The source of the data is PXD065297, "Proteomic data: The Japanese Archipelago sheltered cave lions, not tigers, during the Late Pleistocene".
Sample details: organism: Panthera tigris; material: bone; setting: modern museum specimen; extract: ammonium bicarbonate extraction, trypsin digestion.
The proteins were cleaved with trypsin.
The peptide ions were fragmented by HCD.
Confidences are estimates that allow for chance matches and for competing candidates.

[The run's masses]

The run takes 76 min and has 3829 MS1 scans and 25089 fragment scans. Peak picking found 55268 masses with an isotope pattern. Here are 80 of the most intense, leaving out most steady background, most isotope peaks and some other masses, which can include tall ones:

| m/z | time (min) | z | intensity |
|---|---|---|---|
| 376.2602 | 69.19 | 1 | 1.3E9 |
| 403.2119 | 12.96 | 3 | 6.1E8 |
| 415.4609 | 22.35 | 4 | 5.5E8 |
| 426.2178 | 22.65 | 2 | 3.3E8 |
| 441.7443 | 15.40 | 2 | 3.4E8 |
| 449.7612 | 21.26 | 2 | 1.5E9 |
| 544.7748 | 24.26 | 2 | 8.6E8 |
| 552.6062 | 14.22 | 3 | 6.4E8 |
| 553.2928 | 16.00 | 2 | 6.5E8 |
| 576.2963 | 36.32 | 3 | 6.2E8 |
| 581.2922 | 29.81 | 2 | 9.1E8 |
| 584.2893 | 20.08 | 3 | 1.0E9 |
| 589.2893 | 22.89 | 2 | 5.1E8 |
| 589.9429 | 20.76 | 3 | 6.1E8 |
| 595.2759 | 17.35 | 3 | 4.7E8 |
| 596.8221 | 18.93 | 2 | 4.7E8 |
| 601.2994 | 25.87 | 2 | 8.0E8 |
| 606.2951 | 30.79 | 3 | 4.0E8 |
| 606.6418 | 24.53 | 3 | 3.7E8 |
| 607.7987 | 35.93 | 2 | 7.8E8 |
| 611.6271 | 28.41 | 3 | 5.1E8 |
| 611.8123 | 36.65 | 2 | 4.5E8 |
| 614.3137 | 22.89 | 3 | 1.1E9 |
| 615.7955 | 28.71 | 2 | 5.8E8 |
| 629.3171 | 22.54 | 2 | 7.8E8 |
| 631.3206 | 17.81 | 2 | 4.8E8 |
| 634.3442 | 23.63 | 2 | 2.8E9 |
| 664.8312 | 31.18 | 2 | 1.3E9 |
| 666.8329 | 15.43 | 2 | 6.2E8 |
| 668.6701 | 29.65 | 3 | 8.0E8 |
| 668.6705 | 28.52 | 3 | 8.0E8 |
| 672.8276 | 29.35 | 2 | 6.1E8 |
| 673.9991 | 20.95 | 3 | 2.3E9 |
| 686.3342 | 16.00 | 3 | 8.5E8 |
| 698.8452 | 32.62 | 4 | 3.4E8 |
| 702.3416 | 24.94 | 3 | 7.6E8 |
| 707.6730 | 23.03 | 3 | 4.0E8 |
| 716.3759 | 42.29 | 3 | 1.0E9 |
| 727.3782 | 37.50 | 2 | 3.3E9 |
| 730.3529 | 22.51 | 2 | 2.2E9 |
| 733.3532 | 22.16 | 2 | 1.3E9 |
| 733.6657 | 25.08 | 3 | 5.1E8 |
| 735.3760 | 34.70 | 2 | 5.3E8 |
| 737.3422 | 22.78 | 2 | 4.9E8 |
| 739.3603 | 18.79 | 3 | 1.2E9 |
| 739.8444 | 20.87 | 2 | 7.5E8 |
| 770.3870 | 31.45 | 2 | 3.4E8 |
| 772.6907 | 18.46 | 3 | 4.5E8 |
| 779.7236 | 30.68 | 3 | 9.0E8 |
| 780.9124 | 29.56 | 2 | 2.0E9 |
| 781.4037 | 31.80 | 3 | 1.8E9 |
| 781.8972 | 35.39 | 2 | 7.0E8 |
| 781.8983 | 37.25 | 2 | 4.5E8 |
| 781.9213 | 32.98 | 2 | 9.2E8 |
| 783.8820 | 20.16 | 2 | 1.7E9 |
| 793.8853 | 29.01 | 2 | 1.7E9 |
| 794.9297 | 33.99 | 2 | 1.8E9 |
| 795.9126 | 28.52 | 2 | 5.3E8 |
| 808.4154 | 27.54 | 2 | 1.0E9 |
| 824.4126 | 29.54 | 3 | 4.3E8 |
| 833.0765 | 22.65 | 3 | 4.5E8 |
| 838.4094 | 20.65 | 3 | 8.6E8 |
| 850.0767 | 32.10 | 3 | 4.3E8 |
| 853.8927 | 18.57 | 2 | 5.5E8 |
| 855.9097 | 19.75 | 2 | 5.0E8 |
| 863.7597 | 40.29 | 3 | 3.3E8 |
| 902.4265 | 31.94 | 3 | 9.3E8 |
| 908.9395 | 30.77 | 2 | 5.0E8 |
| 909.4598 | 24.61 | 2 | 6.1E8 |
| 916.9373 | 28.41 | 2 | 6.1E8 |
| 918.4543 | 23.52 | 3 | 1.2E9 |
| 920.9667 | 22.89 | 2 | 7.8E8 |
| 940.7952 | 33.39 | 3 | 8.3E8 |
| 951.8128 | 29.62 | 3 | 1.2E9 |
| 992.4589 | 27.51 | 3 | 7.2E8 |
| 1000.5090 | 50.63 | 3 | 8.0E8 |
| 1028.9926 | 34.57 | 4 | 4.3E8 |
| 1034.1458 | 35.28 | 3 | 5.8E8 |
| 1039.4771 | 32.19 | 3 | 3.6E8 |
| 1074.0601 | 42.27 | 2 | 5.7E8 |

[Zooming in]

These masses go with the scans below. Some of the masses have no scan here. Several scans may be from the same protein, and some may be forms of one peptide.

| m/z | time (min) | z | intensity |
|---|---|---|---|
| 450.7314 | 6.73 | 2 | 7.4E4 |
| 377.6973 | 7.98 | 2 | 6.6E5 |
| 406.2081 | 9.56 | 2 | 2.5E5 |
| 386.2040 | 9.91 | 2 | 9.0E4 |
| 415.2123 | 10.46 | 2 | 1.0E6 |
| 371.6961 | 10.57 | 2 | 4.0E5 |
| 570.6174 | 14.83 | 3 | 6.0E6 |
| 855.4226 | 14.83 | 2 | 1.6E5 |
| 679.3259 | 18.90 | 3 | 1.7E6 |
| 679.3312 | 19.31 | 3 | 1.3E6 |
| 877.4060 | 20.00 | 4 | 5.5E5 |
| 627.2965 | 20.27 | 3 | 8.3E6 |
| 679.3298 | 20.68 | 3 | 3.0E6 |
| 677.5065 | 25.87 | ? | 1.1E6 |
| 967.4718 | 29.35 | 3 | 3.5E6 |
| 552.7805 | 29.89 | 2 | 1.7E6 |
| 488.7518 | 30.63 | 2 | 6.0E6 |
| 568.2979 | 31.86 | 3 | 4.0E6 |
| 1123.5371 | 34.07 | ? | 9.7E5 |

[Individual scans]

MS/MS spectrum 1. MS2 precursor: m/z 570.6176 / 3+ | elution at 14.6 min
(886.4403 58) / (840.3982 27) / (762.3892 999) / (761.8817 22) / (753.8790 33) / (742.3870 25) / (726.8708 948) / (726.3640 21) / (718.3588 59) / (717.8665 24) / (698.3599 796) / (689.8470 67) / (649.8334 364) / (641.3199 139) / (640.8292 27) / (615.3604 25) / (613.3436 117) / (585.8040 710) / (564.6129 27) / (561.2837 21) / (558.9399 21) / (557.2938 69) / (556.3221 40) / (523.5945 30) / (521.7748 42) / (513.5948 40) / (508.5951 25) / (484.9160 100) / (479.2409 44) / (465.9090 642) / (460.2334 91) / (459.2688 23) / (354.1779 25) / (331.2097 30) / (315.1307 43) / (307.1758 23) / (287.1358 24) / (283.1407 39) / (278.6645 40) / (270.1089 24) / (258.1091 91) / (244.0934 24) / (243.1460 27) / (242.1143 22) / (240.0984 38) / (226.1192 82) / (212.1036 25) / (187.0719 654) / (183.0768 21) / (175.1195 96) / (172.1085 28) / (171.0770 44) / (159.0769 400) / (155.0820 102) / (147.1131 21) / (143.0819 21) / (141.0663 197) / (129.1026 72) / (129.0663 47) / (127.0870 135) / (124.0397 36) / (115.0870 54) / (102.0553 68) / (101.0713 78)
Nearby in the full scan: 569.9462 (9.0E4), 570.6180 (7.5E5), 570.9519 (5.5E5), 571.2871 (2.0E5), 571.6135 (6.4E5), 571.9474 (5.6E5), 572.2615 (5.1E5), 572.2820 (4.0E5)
Matched peaks: 101.0713 [Imm-Q], 102.0553 [Imm-E], 127.0870 [int(GP-CO)], 129.0663 [int(AG)], 155.0820 [int(GP)], 159.0769 [a2], 175.1195 [y1], 187.0719 [b2], 226.1192 [int(PQ)], 240.0984 [b3-H2O], 258.1091 [b3], 278.6645 [y5²⁺], 283.1407 [int(GPQ)], 287.1358 [a4], 307.1758 [y6²⁺], 315.1307 [b4], 331.2097 [y3], 354.1779 [int(AGPQ)], 459.2688 [y4], 484.9160 [y15³⁺], 508.5951 [y16³⁺], 521.7748 [y10²⁺], 556.3221 [y5], 557.2938 [y11²⁺], 564.6129 [precursor-H2O³⁺], 585.8040 [y12²⁺], 613.3436 [y6], 640.8292 [y13-H2O²⁺], 641.3199 [y13-NH3²⁺], 649.8334 [y13²⁺], 689.8470 [y14-NH3²⁺], 698.3599 [y14²⁺], 717.8665 [y15-H2O²⁺], 718.3588 [y15-NH3²⁺], 726.8708 [y15²⁺], 742.3870 [y7], 753.8790 [y16-NH3²⁺], 762.3892 [y16²⁺], 886.4403 [y9]
Interpretation: GEAGPQGARGSEGPQGVR - very strong, 99%

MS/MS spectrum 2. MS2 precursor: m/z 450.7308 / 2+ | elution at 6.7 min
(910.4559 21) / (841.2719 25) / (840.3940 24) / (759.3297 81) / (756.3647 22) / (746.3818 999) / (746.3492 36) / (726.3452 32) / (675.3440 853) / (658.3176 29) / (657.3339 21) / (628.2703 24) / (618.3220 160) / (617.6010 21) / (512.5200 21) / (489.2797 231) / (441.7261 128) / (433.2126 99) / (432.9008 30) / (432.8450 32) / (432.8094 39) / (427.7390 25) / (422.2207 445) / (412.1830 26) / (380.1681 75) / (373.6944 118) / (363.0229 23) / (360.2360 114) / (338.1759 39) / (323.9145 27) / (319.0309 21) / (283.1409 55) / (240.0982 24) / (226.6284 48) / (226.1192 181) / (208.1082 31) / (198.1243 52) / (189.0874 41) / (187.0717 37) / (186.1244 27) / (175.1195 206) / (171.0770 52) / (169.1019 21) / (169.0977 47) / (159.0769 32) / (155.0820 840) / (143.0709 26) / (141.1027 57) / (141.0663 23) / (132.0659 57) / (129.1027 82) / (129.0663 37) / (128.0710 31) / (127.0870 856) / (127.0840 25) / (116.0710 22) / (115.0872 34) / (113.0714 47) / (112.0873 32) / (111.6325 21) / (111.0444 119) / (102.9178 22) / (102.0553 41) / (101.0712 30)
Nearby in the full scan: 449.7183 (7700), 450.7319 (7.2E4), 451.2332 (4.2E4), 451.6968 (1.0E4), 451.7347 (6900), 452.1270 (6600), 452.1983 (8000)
Matched peaks: 101.0712 [int(AG-CO)], 102.0553 [Imm-E], 112.0873 [Imm-R-NH3], 127.0870 [a2], 129.0663 [int(AG)], 141.1027 [int(PA-CO)], 155.0820 [b2], 159.0769 [int(GE-CO)], 169.0977 [int(PA)], 175.1195 [y1], 186.1244 [int(GK)], 187.0717 [int(GE)], 198.1243 [a3], 208.1082 [b3-H2O], 226.1192 [b3], 283.1409 [b4], 338.1759 [y6²⁺], 360.2360 [y3], 373.6944 [y7²⁺], 412.1830 [b5], 422.2207 [y8²⁺], 441.7261 [precursor-H2O²⁺], 489.2797 [y4], 618.3220 [y5], 657.3339 [y6-H2O], 658.3176 [y6-NH3], 675.3440 [y6], 726.3452 [b8], 746.3818 [y7]
Interpretation: GPAGEEGKR - very strong, 99%

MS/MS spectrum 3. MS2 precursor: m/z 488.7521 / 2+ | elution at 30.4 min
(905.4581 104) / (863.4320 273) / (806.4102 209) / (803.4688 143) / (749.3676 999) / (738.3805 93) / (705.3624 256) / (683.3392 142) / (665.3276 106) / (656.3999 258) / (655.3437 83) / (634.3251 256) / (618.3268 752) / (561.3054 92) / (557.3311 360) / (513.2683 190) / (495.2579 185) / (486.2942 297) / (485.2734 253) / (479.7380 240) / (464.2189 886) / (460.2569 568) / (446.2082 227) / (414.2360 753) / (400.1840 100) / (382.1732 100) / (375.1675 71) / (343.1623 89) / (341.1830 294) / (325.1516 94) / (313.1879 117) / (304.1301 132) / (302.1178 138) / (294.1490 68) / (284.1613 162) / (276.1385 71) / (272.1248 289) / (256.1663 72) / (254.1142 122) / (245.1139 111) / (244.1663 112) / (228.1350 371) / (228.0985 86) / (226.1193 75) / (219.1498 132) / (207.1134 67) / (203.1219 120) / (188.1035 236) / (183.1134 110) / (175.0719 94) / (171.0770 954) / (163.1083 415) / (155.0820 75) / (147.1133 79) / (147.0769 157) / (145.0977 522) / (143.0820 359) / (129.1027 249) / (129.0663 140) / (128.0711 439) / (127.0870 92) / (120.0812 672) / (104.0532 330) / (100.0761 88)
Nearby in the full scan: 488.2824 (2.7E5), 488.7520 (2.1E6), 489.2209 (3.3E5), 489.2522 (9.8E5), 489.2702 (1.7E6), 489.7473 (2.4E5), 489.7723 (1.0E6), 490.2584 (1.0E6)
Matched peaks: 104.0532 [Imm-M], 120.0812 [Imm-F], 129.0663 [b2], 129.1027 [y1-H2O], 147.1133 [y1], 228.1350 [b3], 244.1663 [y2], 284.1613 [y3-NH3], 375.1675 [int(GFP(ox)G)], 414.2360 [y4], 561.3054 [y5], 618.3268 [y6], 749.3676 [y7], 905.4581 [y9]
Interpretation: AGVMGFP(ox)GPK - very strong, 99%

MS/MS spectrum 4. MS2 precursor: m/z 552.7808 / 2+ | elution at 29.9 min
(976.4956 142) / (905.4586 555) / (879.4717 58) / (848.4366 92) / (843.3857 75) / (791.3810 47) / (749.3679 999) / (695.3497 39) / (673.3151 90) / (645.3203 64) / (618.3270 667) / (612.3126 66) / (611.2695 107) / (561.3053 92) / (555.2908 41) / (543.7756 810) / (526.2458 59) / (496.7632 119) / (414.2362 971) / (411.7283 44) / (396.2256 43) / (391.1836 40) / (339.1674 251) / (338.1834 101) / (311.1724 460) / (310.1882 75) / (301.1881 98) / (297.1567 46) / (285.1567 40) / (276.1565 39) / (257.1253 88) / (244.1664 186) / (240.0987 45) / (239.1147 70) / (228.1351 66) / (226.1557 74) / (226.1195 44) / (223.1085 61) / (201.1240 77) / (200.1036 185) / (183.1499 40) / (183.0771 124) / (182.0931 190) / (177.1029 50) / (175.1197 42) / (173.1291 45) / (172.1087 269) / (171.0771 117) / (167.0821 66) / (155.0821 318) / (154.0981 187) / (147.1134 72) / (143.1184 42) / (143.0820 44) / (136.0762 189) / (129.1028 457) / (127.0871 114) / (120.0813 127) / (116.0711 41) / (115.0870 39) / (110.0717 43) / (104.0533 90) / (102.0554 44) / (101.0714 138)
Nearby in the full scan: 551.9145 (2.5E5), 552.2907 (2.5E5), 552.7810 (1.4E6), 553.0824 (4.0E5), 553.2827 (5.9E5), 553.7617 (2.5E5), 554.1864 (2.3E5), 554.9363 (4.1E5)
Against scan 3, this peptide measures about 128.06 Da heavier. Recurring here: that scan's y1, y2, y4, y5, y6, y7 and y9. Moved by the same mass: that scan's b2 to 257.1253 (b3 here).
Matched peaks: 101.0714 [a1], 104.0533 [Imm-M], 120.0813 [Imm-F], 127.0871 [int(GP-CO)], 129.1028 [y1-H2O], 143.0820 [int(P(ox)G-CO)], 147.1134 [y1], 155.0821 [int(GP)], 171.0771 [int(P(ox)G)], 172.1087 [a2], 182.0931 [b2-H2O], 183.0771 [b2-NH3], 200.1036 [b2], 226.1557 [y2-H2O], 228.1351 [int(AGV)], 239.1147 [b3-H2O], 240.0987 [b3-NH3], 244.1664 [y2], 257.1253 [b3], 301.1881 [y3], 338.1834 [b4-H2O], 339.1674 [b4-NH3], 396.2256 [y4-H2O], 414.2362 [y4], 526.2458 [b6-H2O], 543.7756 [precursor-H2O²⁺], 561.3053 [y5], 618.3270 [y6], 673.3151 [b7-H2O], 749.3679 [y7], 843.3857 [b9-H2O], 848.4366 [y8], 905.4586 [y9], 976.4956 [y10]
Interpretation: QAGVMGFP(ox)GPK - very strong, 99%

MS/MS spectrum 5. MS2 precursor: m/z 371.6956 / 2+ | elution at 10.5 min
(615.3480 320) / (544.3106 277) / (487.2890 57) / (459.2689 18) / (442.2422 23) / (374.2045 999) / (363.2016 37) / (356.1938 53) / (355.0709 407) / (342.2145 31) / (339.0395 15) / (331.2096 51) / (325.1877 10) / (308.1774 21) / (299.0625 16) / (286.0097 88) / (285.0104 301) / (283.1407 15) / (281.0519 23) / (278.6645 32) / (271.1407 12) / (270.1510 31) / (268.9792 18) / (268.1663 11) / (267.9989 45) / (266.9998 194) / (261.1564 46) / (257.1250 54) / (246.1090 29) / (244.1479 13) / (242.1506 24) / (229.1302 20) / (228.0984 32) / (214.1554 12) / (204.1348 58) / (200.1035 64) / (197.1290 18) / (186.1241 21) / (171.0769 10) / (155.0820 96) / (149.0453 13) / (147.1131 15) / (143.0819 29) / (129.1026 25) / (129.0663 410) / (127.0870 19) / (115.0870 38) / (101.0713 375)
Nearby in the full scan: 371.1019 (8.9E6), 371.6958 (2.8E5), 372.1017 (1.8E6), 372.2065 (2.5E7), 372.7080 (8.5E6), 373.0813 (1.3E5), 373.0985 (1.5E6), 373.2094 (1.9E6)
Against scan 1, this peptide measures about 967.45 Da lighter. The peaks in common include scan 1's y3, y4 and y5²⁺.
Matched peaks: 101.0713 [Imm-Q], 270.1510 [y5-NH3²⁺], 278.6645 [y5²⁺], 331.2096 [y3], 442.2422 [y4-NH3], 459.2689 [y4]
Interpretation: EGPQGVR - weak, 55%

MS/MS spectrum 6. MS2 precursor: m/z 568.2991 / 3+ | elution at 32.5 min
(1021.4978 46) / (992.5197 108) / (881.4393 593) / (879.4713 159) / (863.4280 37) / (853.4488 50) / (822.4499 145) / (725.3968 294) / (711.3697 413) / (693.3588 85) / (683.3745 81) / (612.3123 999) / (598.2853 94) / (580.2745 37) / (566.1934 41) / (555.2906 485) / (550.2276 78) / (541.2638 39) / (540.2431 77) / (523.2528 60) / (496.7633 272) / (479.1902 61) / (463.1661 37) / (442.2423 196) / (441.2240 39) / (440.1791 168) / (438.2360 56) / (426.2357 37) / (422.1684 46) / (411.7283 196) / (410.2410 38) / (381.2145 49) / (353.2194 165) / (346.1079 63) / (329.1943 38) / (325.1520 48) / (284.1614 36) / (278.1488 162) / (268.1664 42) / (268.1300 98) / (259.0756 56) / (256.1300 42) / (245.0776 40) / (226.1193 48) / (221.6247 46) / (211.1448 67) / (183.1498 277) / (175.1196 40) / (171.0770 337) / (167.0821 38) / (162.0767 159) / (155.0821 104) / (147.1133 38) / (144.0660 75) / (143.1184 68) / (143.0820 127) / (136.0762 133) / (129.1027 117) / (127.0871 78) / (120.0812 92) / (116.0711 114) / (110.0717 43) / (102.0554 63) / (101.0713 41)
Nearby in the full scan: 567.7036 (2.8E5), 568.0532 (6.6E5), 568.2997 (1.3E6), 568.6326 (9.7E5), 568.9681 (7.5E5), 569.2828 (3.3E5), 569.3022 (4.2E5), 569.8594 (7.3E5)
Matched peaks: 101.0713 [a2], 102.0554 [Imm-E], 175.1196 [y1], 256.1300 [int(GPT)], 268.1664 [int(GPL)], 278.1488 [y5²⁺], 411.7283 [y8²⁺], 555.2906 [y5], 612.3123 [y6], 725.3968 [y7], 822.4499 [y8], 879.4713 [y9]
Interpretation: GARGEPGPTGPLGPPGER at M+1 - very weak, 25%; GARGEPGPTGLPGPPGER at M+1 - very weak, 10%
Two adjacent residues could be the other way round.

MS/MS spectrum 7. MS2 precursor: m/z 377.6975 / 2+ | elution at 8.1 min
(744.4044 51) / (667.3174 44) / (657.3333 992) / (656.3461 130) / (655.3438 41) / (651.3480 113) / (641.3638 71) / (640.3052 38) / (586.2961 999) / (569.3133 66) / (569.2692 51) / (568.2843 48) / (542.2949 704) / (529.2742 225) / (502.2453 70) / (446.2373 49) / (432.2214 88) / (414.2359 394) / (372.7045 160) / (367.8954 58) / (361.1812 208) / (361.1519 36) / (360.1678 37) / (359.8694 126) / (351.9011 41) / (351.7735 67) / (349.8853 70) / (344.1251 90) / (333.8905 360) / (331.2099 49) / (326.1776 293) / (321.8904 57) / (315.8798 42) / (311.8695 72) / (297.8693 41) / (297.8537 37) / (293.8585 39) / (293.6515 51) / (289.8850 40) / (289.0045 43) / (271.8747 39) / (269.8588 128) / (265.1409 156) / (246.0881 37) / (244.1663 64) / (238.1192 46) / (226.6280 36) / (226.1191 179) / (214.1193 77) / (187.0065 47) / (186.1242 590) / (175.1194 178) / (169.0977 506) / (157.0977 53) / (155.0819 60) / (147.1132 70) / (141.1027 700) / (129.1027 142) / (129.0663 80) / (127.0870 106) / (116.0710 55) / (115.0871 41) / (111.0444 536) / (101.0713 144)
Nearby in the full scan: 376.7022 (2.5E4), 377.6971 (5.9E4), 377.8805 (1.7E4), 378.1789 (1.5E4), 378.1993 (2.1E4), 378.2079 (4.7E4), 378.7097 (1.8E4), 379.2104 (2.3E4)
Matched peaks: 101.0713 [int(AG-CO)], 127.0870 [int(GP-CO)], 129.0663 [int(AG)], 141.1027 [a2], 155.0819 [int(GP)], 169.0977 [b2], 175.1194 [y1], 226.1191 [b3], 265.1409 [y5²⁺], 293.6515 [y6²⁺], 361.1812 [y3], 432.2214 [y4], 529.2742 [y5], 568.2843 [y6-H2O], 569.2692 [y6-NH3], 586.2961 [y6], 640.3052 [y7-NH3], 657.3333 [y7]
Interpretation: PAGPAGER - very strong, 99%

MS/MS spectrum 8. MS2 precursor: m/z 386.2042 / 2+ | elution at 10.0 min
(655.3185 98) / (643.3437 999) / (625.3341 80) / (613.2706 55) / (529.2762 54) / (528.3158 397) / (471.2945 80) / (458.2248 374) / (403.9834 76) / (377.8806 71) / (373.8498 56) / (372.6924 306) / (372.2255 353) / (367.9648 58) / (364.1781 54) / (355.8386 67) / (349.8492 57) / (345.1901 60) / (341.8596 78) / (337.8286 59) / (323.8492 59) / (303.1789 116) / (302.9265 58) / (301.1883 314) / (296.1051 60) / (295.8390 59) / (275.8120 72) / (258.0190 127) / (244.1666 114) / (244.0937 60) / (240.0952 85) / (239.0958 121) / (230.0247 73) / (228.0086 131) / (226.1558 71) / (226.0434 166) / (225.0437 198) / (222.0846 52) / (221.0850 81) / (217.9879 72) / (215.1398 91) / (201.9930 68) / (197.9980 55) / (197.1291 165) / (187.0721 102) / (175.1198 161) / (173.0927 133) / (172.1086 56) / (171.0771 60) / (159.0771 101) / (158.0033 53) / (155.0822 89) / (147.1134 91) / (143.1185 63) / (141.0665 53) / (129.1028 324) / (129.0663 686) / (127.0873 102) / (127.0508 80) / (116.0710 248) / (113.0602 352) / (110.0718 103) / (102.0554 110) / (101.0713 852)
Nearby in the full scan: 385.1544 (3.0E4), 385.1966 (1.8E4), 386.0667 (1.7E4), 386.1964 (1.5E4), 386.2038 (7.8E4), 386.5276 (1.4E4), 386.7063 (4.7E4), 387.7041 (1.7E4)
Matched peaks: 101.0713 [a2], 127.0873 [int(GP-CO)], 129.0663 [b2], 129.1028 [y1-H2O], 147.1134 [y1], 155.0822 [int(GP)], 159.0771 [int(AD-CO)], 187.0721 [int(AD)], 226.1558 [y2-H2O], 244.0937 [b3], 244.1666 [y2], 301.1883 [y3], 372.2255 [y4], 471.2945 [y5], 528.3158 [y6], 625.3341 [y7-H2O], 643.3437 [y7]
Interpretation: GADGVAGPK - very strong, 99%

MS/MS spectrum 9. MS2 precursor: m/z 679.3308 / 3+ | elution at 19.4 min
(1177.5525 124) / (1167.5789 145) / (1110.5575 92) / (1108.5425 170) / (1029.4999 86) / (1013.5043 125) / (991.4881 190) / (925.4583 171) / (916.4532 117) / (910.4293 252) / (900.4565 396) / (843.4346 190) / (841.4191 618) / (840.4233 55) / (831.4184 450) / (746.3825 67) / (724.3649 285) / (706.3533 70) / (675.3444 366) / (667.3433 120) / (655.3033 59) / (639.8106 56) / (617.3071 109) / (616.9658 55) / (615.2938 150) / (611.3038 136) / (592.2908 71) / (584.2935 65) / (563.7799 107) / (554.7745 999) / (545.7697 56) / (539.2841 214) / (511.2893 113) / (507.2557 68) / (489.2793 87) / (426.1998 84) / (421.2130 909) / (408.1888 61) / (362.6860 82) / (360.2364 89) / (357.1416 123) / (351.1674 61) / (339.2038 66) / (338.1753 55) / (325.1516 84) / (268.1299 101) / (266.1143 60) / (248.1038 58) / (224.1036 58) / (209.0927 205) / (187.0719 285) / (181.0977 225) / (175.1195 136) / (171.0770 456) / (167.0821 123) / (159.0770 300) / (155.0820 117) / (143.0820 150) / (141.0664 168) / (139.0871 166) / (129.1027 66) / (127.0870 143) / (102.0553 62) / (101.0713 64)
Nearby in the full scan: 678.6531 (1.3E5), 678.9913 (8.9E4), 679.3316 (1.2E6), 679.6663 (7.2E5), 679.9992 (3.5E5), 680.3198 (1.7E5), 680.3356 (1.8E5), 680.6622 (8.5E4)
Compared with scan 2, the neutral mass is about 1135.52 Da heavier. Recurring here: scan 2's y1, y3, y4, y6, y6²⁺ and y7.
Matched peaks: 101.0713 [Imm-Q], 102.0553 [Imm-E], 159.0770 [a2], 175.1195 [y1], 187.0719 [b2], 268.1299 [int(GPP(ox))], 325.1516 [int(GPP(ox)G)], 338.1753 [y6²⁺], 357.1416 [b4], 360.2364 [y3], 489.2793 [y4], 507.2557 [y10²⁺], 584.2935 [y12²⁺], 617.3071 [y19³⁺], 639.8106 [y13-NH3²⁺], 675.3444 [y6], 724.3649 [y15-H2O²⁺], 746.3825 [y7], 831.4184 [y17-H2O²⁺], 840.4233 [y17²⁺], 843.4346 [y8], 900.4565 [y9], 916.4532 [y19-H2O²⁺], 925.4583 [y19²⁺], 1013.5043 [y10], 1110.5575 [y11], 1167.5789 [y12]
Interpretation: GEP(ox)GP(ox)TGIQGPP(ox)GPAGEEGKR - weak, 50%; GEP(ox)GPTGIQGP(ox)P(ox)GPAGEEGKR - very weak, 25%
Localization is not certain.

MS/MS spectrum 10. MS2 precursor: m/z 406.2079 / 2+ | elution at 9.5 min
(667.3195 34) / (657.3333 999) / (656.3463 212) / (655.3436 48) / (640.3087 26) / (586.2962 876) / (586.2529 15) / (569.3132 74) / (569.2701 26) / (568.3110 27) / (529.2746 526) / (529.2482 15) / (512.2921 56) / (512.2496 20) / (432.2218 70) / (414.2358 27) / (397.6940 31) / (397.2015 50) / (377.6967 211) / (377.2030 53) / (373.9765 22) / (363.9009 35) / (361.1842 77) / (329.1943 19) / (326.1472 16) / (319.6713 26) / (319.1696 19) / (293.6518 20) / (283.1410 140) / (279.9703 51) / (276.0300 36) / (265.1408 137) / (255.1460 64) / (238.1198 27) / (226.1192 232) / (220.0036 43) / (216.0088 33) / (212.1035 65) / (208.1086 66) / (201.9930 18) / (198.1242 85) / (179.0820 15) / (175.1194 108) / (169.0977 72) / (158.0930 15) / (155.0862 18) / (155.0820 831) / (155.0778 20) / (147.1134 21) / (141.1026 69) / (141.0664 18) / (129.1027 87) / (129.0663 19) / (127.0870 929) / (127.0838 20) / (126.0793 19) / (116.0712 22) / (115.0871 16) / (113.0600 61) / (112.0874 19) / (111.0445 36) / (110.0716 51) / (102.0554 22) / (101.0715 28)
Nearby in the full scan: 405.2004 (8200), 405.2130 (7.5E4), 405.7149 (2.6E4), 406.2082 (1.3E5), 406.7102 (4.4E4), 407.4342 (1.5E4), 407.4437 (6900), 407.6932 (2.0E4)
Against scan 7, the neutral mass is about 57.02 Da heavier. Shared peaks include scan 7's y1, y3, y4, y5, y5²⁺, y6, y6²⁺ and y7. Moved by the same mass: that scan's b2 to 226.1192 (b3 here), b3 to 283.1410 (b4 here).
Matched peaks: 101.0715 [int(AG-CO)], 102.0554 [Imm-E], 112.0874 [Imm-R-NH3], 127.0870 [a2], 129.0663 [int(AG)], 141.1026 [int(PA-CO)], 155.0820 [b2], 158.0930 [y1-NH3], 169.0977 [int(PA)], 175.1194 [y1], 198.1242 [a3], 208.1086 [b3-H2O], 226.1192 [b3], 255.1460 [a4], 265.1408 [y5²⁺], 283.1410 [b4], 293.6518 [y6²⁺], 361.1842 [y3], 377.6967 [y8²⁺], 397.2015 [precursor-H2O²⁺], 397.6940 [precursor-NH3²⁺], 432.2218 [y4], 512.2496 [y5-NH3], 529.2746 [y5], 569.2701 [y6-NH3], 586.2962 [y6], 640.3087 [y7-NH3], 657.3333 [y7]
Interpretation: GPAGPAGER - very strong, 99%

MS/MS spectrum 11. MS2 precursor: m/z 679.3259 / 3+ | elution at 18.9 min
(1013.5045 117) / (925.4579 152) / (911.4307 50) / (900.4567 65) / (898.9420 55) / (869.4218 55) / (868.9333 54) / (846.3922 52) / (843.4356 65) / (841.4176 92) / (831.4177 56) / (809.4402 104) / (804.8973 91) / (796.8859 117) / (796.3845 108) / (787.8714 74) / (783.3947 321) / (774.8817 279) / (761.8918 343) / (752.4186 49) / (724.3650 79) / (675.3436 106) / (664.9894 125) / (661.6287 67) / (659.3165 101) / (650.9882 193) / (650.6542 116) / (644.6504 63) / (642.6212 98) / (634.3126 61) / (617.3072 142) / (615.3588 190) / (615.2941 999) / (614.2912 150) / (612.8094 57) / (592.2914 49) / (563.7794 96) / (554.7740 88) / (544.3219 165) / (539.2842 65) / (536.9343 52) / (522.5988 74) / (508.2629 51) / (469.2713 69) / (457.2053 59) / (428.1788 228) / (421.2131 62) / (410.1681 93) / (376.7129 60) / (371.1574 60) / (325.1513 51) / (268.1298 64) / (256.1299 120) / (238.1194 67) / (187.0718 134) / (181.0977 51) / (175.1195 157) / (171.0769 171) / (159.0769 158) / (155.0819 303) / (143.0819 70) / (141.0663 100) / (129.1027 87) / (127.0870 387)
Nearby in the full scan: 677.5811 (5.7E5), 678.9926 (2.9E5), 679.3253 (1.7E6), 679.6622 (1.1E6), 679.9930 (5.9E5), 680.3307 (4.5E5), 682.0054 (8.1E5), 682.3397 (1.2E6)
Matched peaks: 159.0769 [a2], 175.1195 [y1], 187.0718 [b2], 238.1194 [int(GPT-H2O)], 256.1299 [int(GPT)], 268.1298 [int(P(ox)GP)], 539.2842 [int(P(ox)GPTGI)], 554.7740 [y11-H2O²⁺], 563.7794 [y11²⁺], 592.2914 [y12²⁺], 617.3072 [y19³⁺], 675.3436 [y6], 831.4177 [y17-H2O²⁺], 843.4356 [y8], 868.9333 [y18²⁺], 900.4567 [y9], 925.4579 [y19²⁺], 1013.5045 [y10]
Interpretation: GEP(ox)GPTGIQGP(ox)P(ox)GPAGEEGKR - weak, 40%

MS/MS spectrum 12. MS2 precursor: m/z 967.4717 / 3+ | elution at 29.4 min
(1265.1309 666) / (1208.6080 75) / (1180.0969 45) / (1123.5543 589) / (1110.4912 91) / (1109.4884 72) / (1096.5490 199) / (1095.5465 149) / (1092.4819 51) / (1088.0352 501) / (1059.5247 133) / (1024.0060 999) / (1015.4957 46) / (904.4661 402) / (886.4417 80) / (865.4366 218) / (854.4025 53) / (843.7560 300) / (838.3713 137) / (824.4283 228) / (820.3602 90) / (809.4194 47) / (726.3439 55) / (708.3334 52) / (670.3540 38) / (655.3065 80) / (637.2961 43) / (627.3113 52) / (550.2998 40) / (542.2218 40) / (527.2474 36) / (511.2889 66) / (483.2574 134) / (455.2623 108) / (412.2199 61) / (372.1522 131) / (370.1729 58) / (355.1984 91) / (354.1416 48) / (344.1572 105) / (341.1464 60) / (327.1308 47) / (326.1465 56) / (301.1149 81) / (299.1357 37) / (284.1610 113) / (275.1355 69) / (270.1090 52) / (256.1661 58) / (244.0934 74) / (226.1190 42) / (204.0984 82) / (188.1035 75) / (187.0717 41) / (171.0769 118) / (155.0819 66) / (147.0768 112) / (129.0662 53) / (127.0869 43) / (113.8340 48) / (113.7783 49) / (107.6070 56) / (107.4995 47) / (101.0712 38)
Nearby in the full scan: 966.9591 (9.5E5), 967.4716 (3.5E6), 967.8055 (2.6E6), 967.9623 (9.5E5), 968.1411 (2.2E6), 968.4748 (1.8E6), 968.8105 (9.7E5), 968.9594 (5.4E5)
Matched peaks: 101.0712 [Imm-Q], 244.0934 [b3], 256.1661 [y5²⁺], 284.1610 [y3-NH3], 301.1149 [b4], 344.1572 [a5], 354.1416 [b5-H2O], 372.1522 [b5], 820.3602 [b11-H2O], 838.3713 [b11], 886.4417 [y30³⁺], 1095.5465 [y24-NH3²⁺], 1265.1309 [y28²⁺]
Interpretation: GDAGAPGAPGSQGAPGLQ(deam)GM(ox)PGERGAAGLPGPK - very weak, 15%; GDAGAPGAPGSQ(deam)GAPGLQGM(ox)PGERGAAGLPGPK - very weak, 10%; GDAGAP(ox)GAPGSQGAPGLQGMPGERGAAGLPGPK at M+1 - very weak, 10%

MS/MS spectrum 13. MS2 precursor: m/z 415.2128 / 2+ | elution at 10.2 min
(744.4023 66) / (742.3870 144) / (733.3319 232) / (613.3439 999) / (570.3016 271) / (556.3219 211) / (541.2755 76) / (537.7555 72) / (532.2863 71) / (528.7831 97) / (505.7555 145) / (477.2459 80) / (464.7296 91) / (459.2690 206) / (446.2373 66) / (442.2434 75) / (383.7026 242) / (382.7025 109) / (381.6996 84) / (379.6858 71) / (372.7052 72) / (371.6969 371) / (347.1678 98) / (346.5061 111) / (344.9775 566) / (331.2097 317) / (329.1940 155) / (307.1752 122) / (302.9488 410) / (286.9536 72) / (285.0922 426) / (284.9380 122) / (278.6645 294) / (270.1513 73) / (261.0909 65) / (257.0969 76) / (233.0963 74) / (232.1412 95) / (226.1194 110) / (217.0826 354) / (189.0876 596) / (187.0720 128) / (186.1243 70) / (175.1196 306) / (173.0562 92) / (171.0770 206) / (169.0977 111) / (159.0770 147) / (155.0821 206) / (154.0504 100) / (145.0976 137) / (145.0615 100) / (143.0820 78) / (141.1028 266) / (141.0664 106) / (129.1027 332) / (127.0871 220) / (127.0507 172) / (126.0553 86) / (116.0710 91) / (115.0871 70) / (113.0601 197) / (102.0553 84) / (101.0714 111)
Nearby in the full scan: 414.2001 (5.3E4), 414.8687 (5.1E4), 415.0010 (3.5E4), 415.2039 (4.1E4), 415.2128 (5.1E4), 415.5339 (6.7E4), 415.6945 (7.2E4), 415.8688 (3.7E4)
Compared with scan 1, this peptide measures about 880.42 Da lighter. Recurring here: that scan's y1, y3, y4, y5, y5²⁺, y6, y6²⁺ and y7.
Matched peaks: 101.0714 [Imm-Q], 102.0553 [Imm-E], 175.1196 [y1], 189.0876 [a2], 217.0826 [b2], 270.1513 [y5-NH3²⁺], 278.6645 [y5²⁺], 307.1752 [y6²⁺], 331.2097 [y3], 371.6969 [y7²⁺], 442.2434 [y4-NH3], 459.2690 [y4], 556.3219 [y5], 613.3439 [y6], 742.3870 [y7]
Interpretation: SEGPQGVR - very strong, 99%

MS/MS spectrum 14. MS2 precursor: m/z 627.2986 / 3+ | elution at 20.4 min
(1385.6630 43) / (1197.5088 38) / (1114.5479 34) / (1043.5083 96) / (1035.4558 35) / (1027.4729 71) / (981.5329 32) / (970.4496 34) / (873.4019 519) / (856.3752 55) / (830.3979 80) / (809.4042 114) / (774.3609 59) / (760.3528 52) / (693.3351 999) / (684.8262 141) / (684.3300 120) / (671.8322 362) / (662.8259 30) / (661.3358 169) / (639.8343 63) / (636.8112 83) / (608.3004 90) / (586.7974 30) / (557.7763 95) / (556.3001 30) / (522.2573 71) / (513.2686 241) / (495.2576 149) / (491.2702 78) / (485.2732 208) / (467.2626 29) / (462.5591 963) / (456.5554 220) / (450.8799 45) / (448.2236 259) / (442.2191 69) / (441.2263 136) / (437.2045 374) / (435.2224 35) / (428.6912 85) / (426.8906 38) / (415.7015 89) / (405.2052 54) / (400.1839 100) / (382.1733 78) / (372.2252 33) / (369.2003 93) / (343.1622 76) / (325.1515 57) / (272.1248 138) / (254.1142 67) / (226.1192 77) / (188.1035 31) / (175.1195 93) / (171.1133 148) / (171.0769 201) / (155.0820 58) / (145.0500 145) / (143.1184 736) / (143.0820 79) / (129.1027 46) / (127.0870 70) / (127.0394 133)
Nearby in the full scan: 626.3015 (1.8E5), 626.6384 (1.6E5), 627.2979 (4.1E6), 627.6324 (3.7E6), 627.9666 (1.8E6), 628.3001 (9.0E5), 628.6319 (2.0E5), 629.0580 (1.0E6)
Matched peaks: 129.1027 [y1-H2O], 272.1248 [a3], 343.1622 [y7-H2O²⁺], 428.6912 [y9-NH3²⁺], 437.2045 [y9²⁺], 760.3528 [y8], 856.3752 [y9-NH3], 873.4019 [y9], 970.4496 [y10], 1027.4729 [y11]
Interpretation: GEP(ox)GPTGIQGPP(ox)GP(ox)AGEEGK - very weak, 35%

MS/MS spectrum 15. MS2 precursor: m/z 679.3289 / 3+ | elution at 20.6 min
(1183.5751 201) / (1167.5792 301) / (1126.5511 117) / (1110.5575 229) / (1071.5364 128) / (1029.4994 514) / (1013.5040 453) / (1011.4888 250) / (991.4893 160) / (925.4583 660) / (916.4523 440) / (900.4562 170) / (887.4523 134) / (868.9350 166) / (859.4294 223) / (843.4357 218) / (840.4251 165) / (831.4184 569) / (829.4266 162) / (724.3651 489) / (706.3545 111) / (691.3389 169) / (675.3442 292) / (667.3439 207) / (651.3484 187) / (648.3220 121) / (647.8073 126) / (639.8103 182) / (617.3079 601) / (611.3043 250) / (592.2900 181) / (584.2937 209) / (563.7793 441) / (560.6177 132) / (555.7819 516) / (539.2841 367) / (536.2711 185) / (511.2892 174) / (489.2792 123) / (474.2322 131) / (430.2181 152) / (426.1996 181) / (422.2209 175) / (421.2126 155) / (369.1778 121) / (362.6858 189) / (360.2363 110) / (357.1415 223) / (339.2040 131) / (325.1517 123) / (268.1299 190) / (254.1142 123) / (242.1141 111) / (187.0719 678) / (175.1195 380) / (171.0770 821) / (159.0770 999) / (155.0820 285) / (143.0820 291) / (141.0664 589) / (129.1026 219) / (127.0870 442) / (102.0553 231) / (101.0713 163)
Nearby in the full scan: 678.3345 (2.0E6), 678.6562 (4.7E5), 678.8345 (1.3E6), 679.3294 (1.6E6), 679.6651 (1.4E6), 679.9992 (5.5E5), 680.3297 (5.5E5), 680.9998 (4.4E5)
Matched peaks: no ion series assigned
Interpretation: unidentified

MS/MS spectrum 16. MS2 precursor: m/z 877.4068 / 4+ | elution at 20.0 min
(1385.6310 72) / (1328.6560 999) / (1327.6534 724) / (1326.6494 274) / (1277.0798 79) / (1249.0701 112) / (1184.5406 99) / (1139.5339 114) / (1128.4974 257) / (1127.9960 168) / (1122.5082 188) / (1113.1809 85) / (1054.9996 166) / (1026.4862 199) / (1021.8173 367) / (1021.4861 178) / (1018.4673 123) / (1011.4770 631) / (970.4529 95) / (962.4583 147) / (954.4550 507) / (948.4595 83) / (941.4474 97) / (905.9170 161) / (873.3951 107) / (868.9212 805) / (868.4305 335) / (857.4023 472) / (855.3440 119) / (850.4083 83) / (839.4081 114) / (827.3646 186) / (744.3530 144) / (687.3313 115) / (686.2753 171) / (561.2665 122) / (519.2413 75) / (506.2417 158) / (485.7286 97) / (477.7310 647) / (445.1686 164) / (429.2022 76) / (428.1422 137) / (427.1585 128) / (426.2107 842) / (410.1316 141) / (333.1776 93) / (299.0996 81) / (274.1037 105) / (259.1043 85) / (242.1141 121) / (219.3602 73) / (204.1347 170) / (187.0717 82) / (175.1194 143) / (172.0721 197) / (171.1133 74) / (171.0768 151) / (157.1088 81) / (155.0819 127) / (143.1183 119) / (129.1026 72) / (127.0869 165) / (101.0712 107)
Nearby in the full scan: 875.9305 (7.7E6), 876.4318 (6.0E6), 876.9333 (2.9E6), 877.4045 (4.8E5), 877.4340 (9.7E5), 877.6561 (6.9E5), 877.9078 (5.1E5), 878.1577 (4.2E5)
Matched peaks: 101.0712 [Imm-Q], 129.1026 [y1-H2O], 172.0721 [b2], 204.1347 [y2], 242.1141 [int(P(ox)GA)], 259.1043 [b3], 274.1037 [int(SGE)], 299.0996 [b4-NH3], 333.1776 [y3], 427.1585 [b5-H2O], 428.1422 [b5-NH3], 429.2022 [y9²⁺], 445.1686 [b5], 477.7310 [y10²⁺], 506.2417 [y11²⁺], 519.2413 [y5], 561.2665 [y12-H2O²⁺], 686.2753 [b8], 687.3313 [y7], 744.3530 [y8], 857.4023 [y9], 954.4550 [y10], 1011.4770 [y11], 1021.4861 [y33³⁺], 1021.8173 [y33³⁺ isotope], 1122.5082 [y12-NH3], 1127.9960 [b25²⁺], 1128.4974 [b25²⁺ isotope], 1139.5339 [y12], 1184.5406 [b26²⁺], 1277.0798 [b28²⁺]
Interpretation: GNSGEP(ox)GAP(ox)GNKGDTGAKGEP(ox)GP(ox)TGIQGPP(ox)GPAGEEGK - weak, 40%

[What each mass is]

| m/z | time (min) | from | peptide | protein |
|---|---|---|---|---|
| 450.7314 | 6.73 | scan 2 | GPAGEEGKR | COL1A1 |
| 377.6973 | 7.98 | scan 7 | PAGPAGER | COL1A1 |
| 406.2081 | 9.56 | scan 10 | GPAGPAGER | COL1A1 |
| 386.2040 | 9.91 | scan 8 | GADGVAGPK | COL1A1 |
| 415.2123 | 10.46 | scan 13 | SEGPQGVR | COL1A1 |
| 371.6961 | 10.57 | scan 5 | EGPQGVR (uncertain) | COL1A1, if the peptide is right |
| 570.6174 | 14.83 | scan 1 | GEAGPQGARGSEGPQGVR | COL1A1 |
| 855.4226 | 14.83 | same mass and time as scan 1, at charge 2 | GEAGPQGARGSEGPQGVR | COL1A1 |
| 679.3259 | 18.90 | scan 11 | GEP(ox)GPTGIQGP(ox)P(ox)GPAGEEGKR (only a guess) | COL1A1, if the peptide is right |
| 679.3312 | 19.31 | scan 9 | GEP(ox)GP(ox)TGIQGPP(ox)GPAGEEGKR (uncertain) | COL1A1, if the peptide is right |
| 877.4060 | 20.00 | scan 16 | GNSGEP(ox)GAP(ox)GNKGDTGAKGEP(ox)GP(ox)TGIQGPP(ox)GPAGEEGK (only a guess) | COL1A1, if the peptide is right |
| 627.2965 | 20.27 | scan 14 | GEP(ox)GPTGIQGPP(ox)GP(ox)AGEEGK (only a guess) | COL1A1, if the peptide is right |
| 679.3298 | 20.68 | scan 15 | not assigned | - |
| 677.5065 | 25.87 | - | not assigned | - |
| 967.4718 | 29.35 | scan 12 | GDAGAPGAPGSQGAPGLQ(deam)GM(ox)PGERGAAGLPGPK (only a guess) | COL1A1, if the peptide is right |
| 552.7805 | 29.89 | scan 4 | QAGVMGFP(ox)GPK | COL1A1 |
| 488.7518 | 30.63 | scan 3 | AGVMGFP(ox)GPK | COL1A1 |
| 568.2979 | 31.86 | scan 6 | GARGEPGPTGPLGPPGER at M+1 (only a guess) | - |
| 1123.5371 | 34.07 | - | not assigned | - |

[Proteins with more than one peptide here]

- Scans 1, 2, 3, 4, 7, 8, 10 and 13: 8 peptides of Collagen type I alpha 1 chain (COL1A1, A0A8C8Y4U8, Panthera leo). These scans cover residues 350-367, 458-466, 494-502, 573-583 and 620-628 of its 1461 residues. Scans 5, 9, 11, 12, 14 and 16 may belong here too.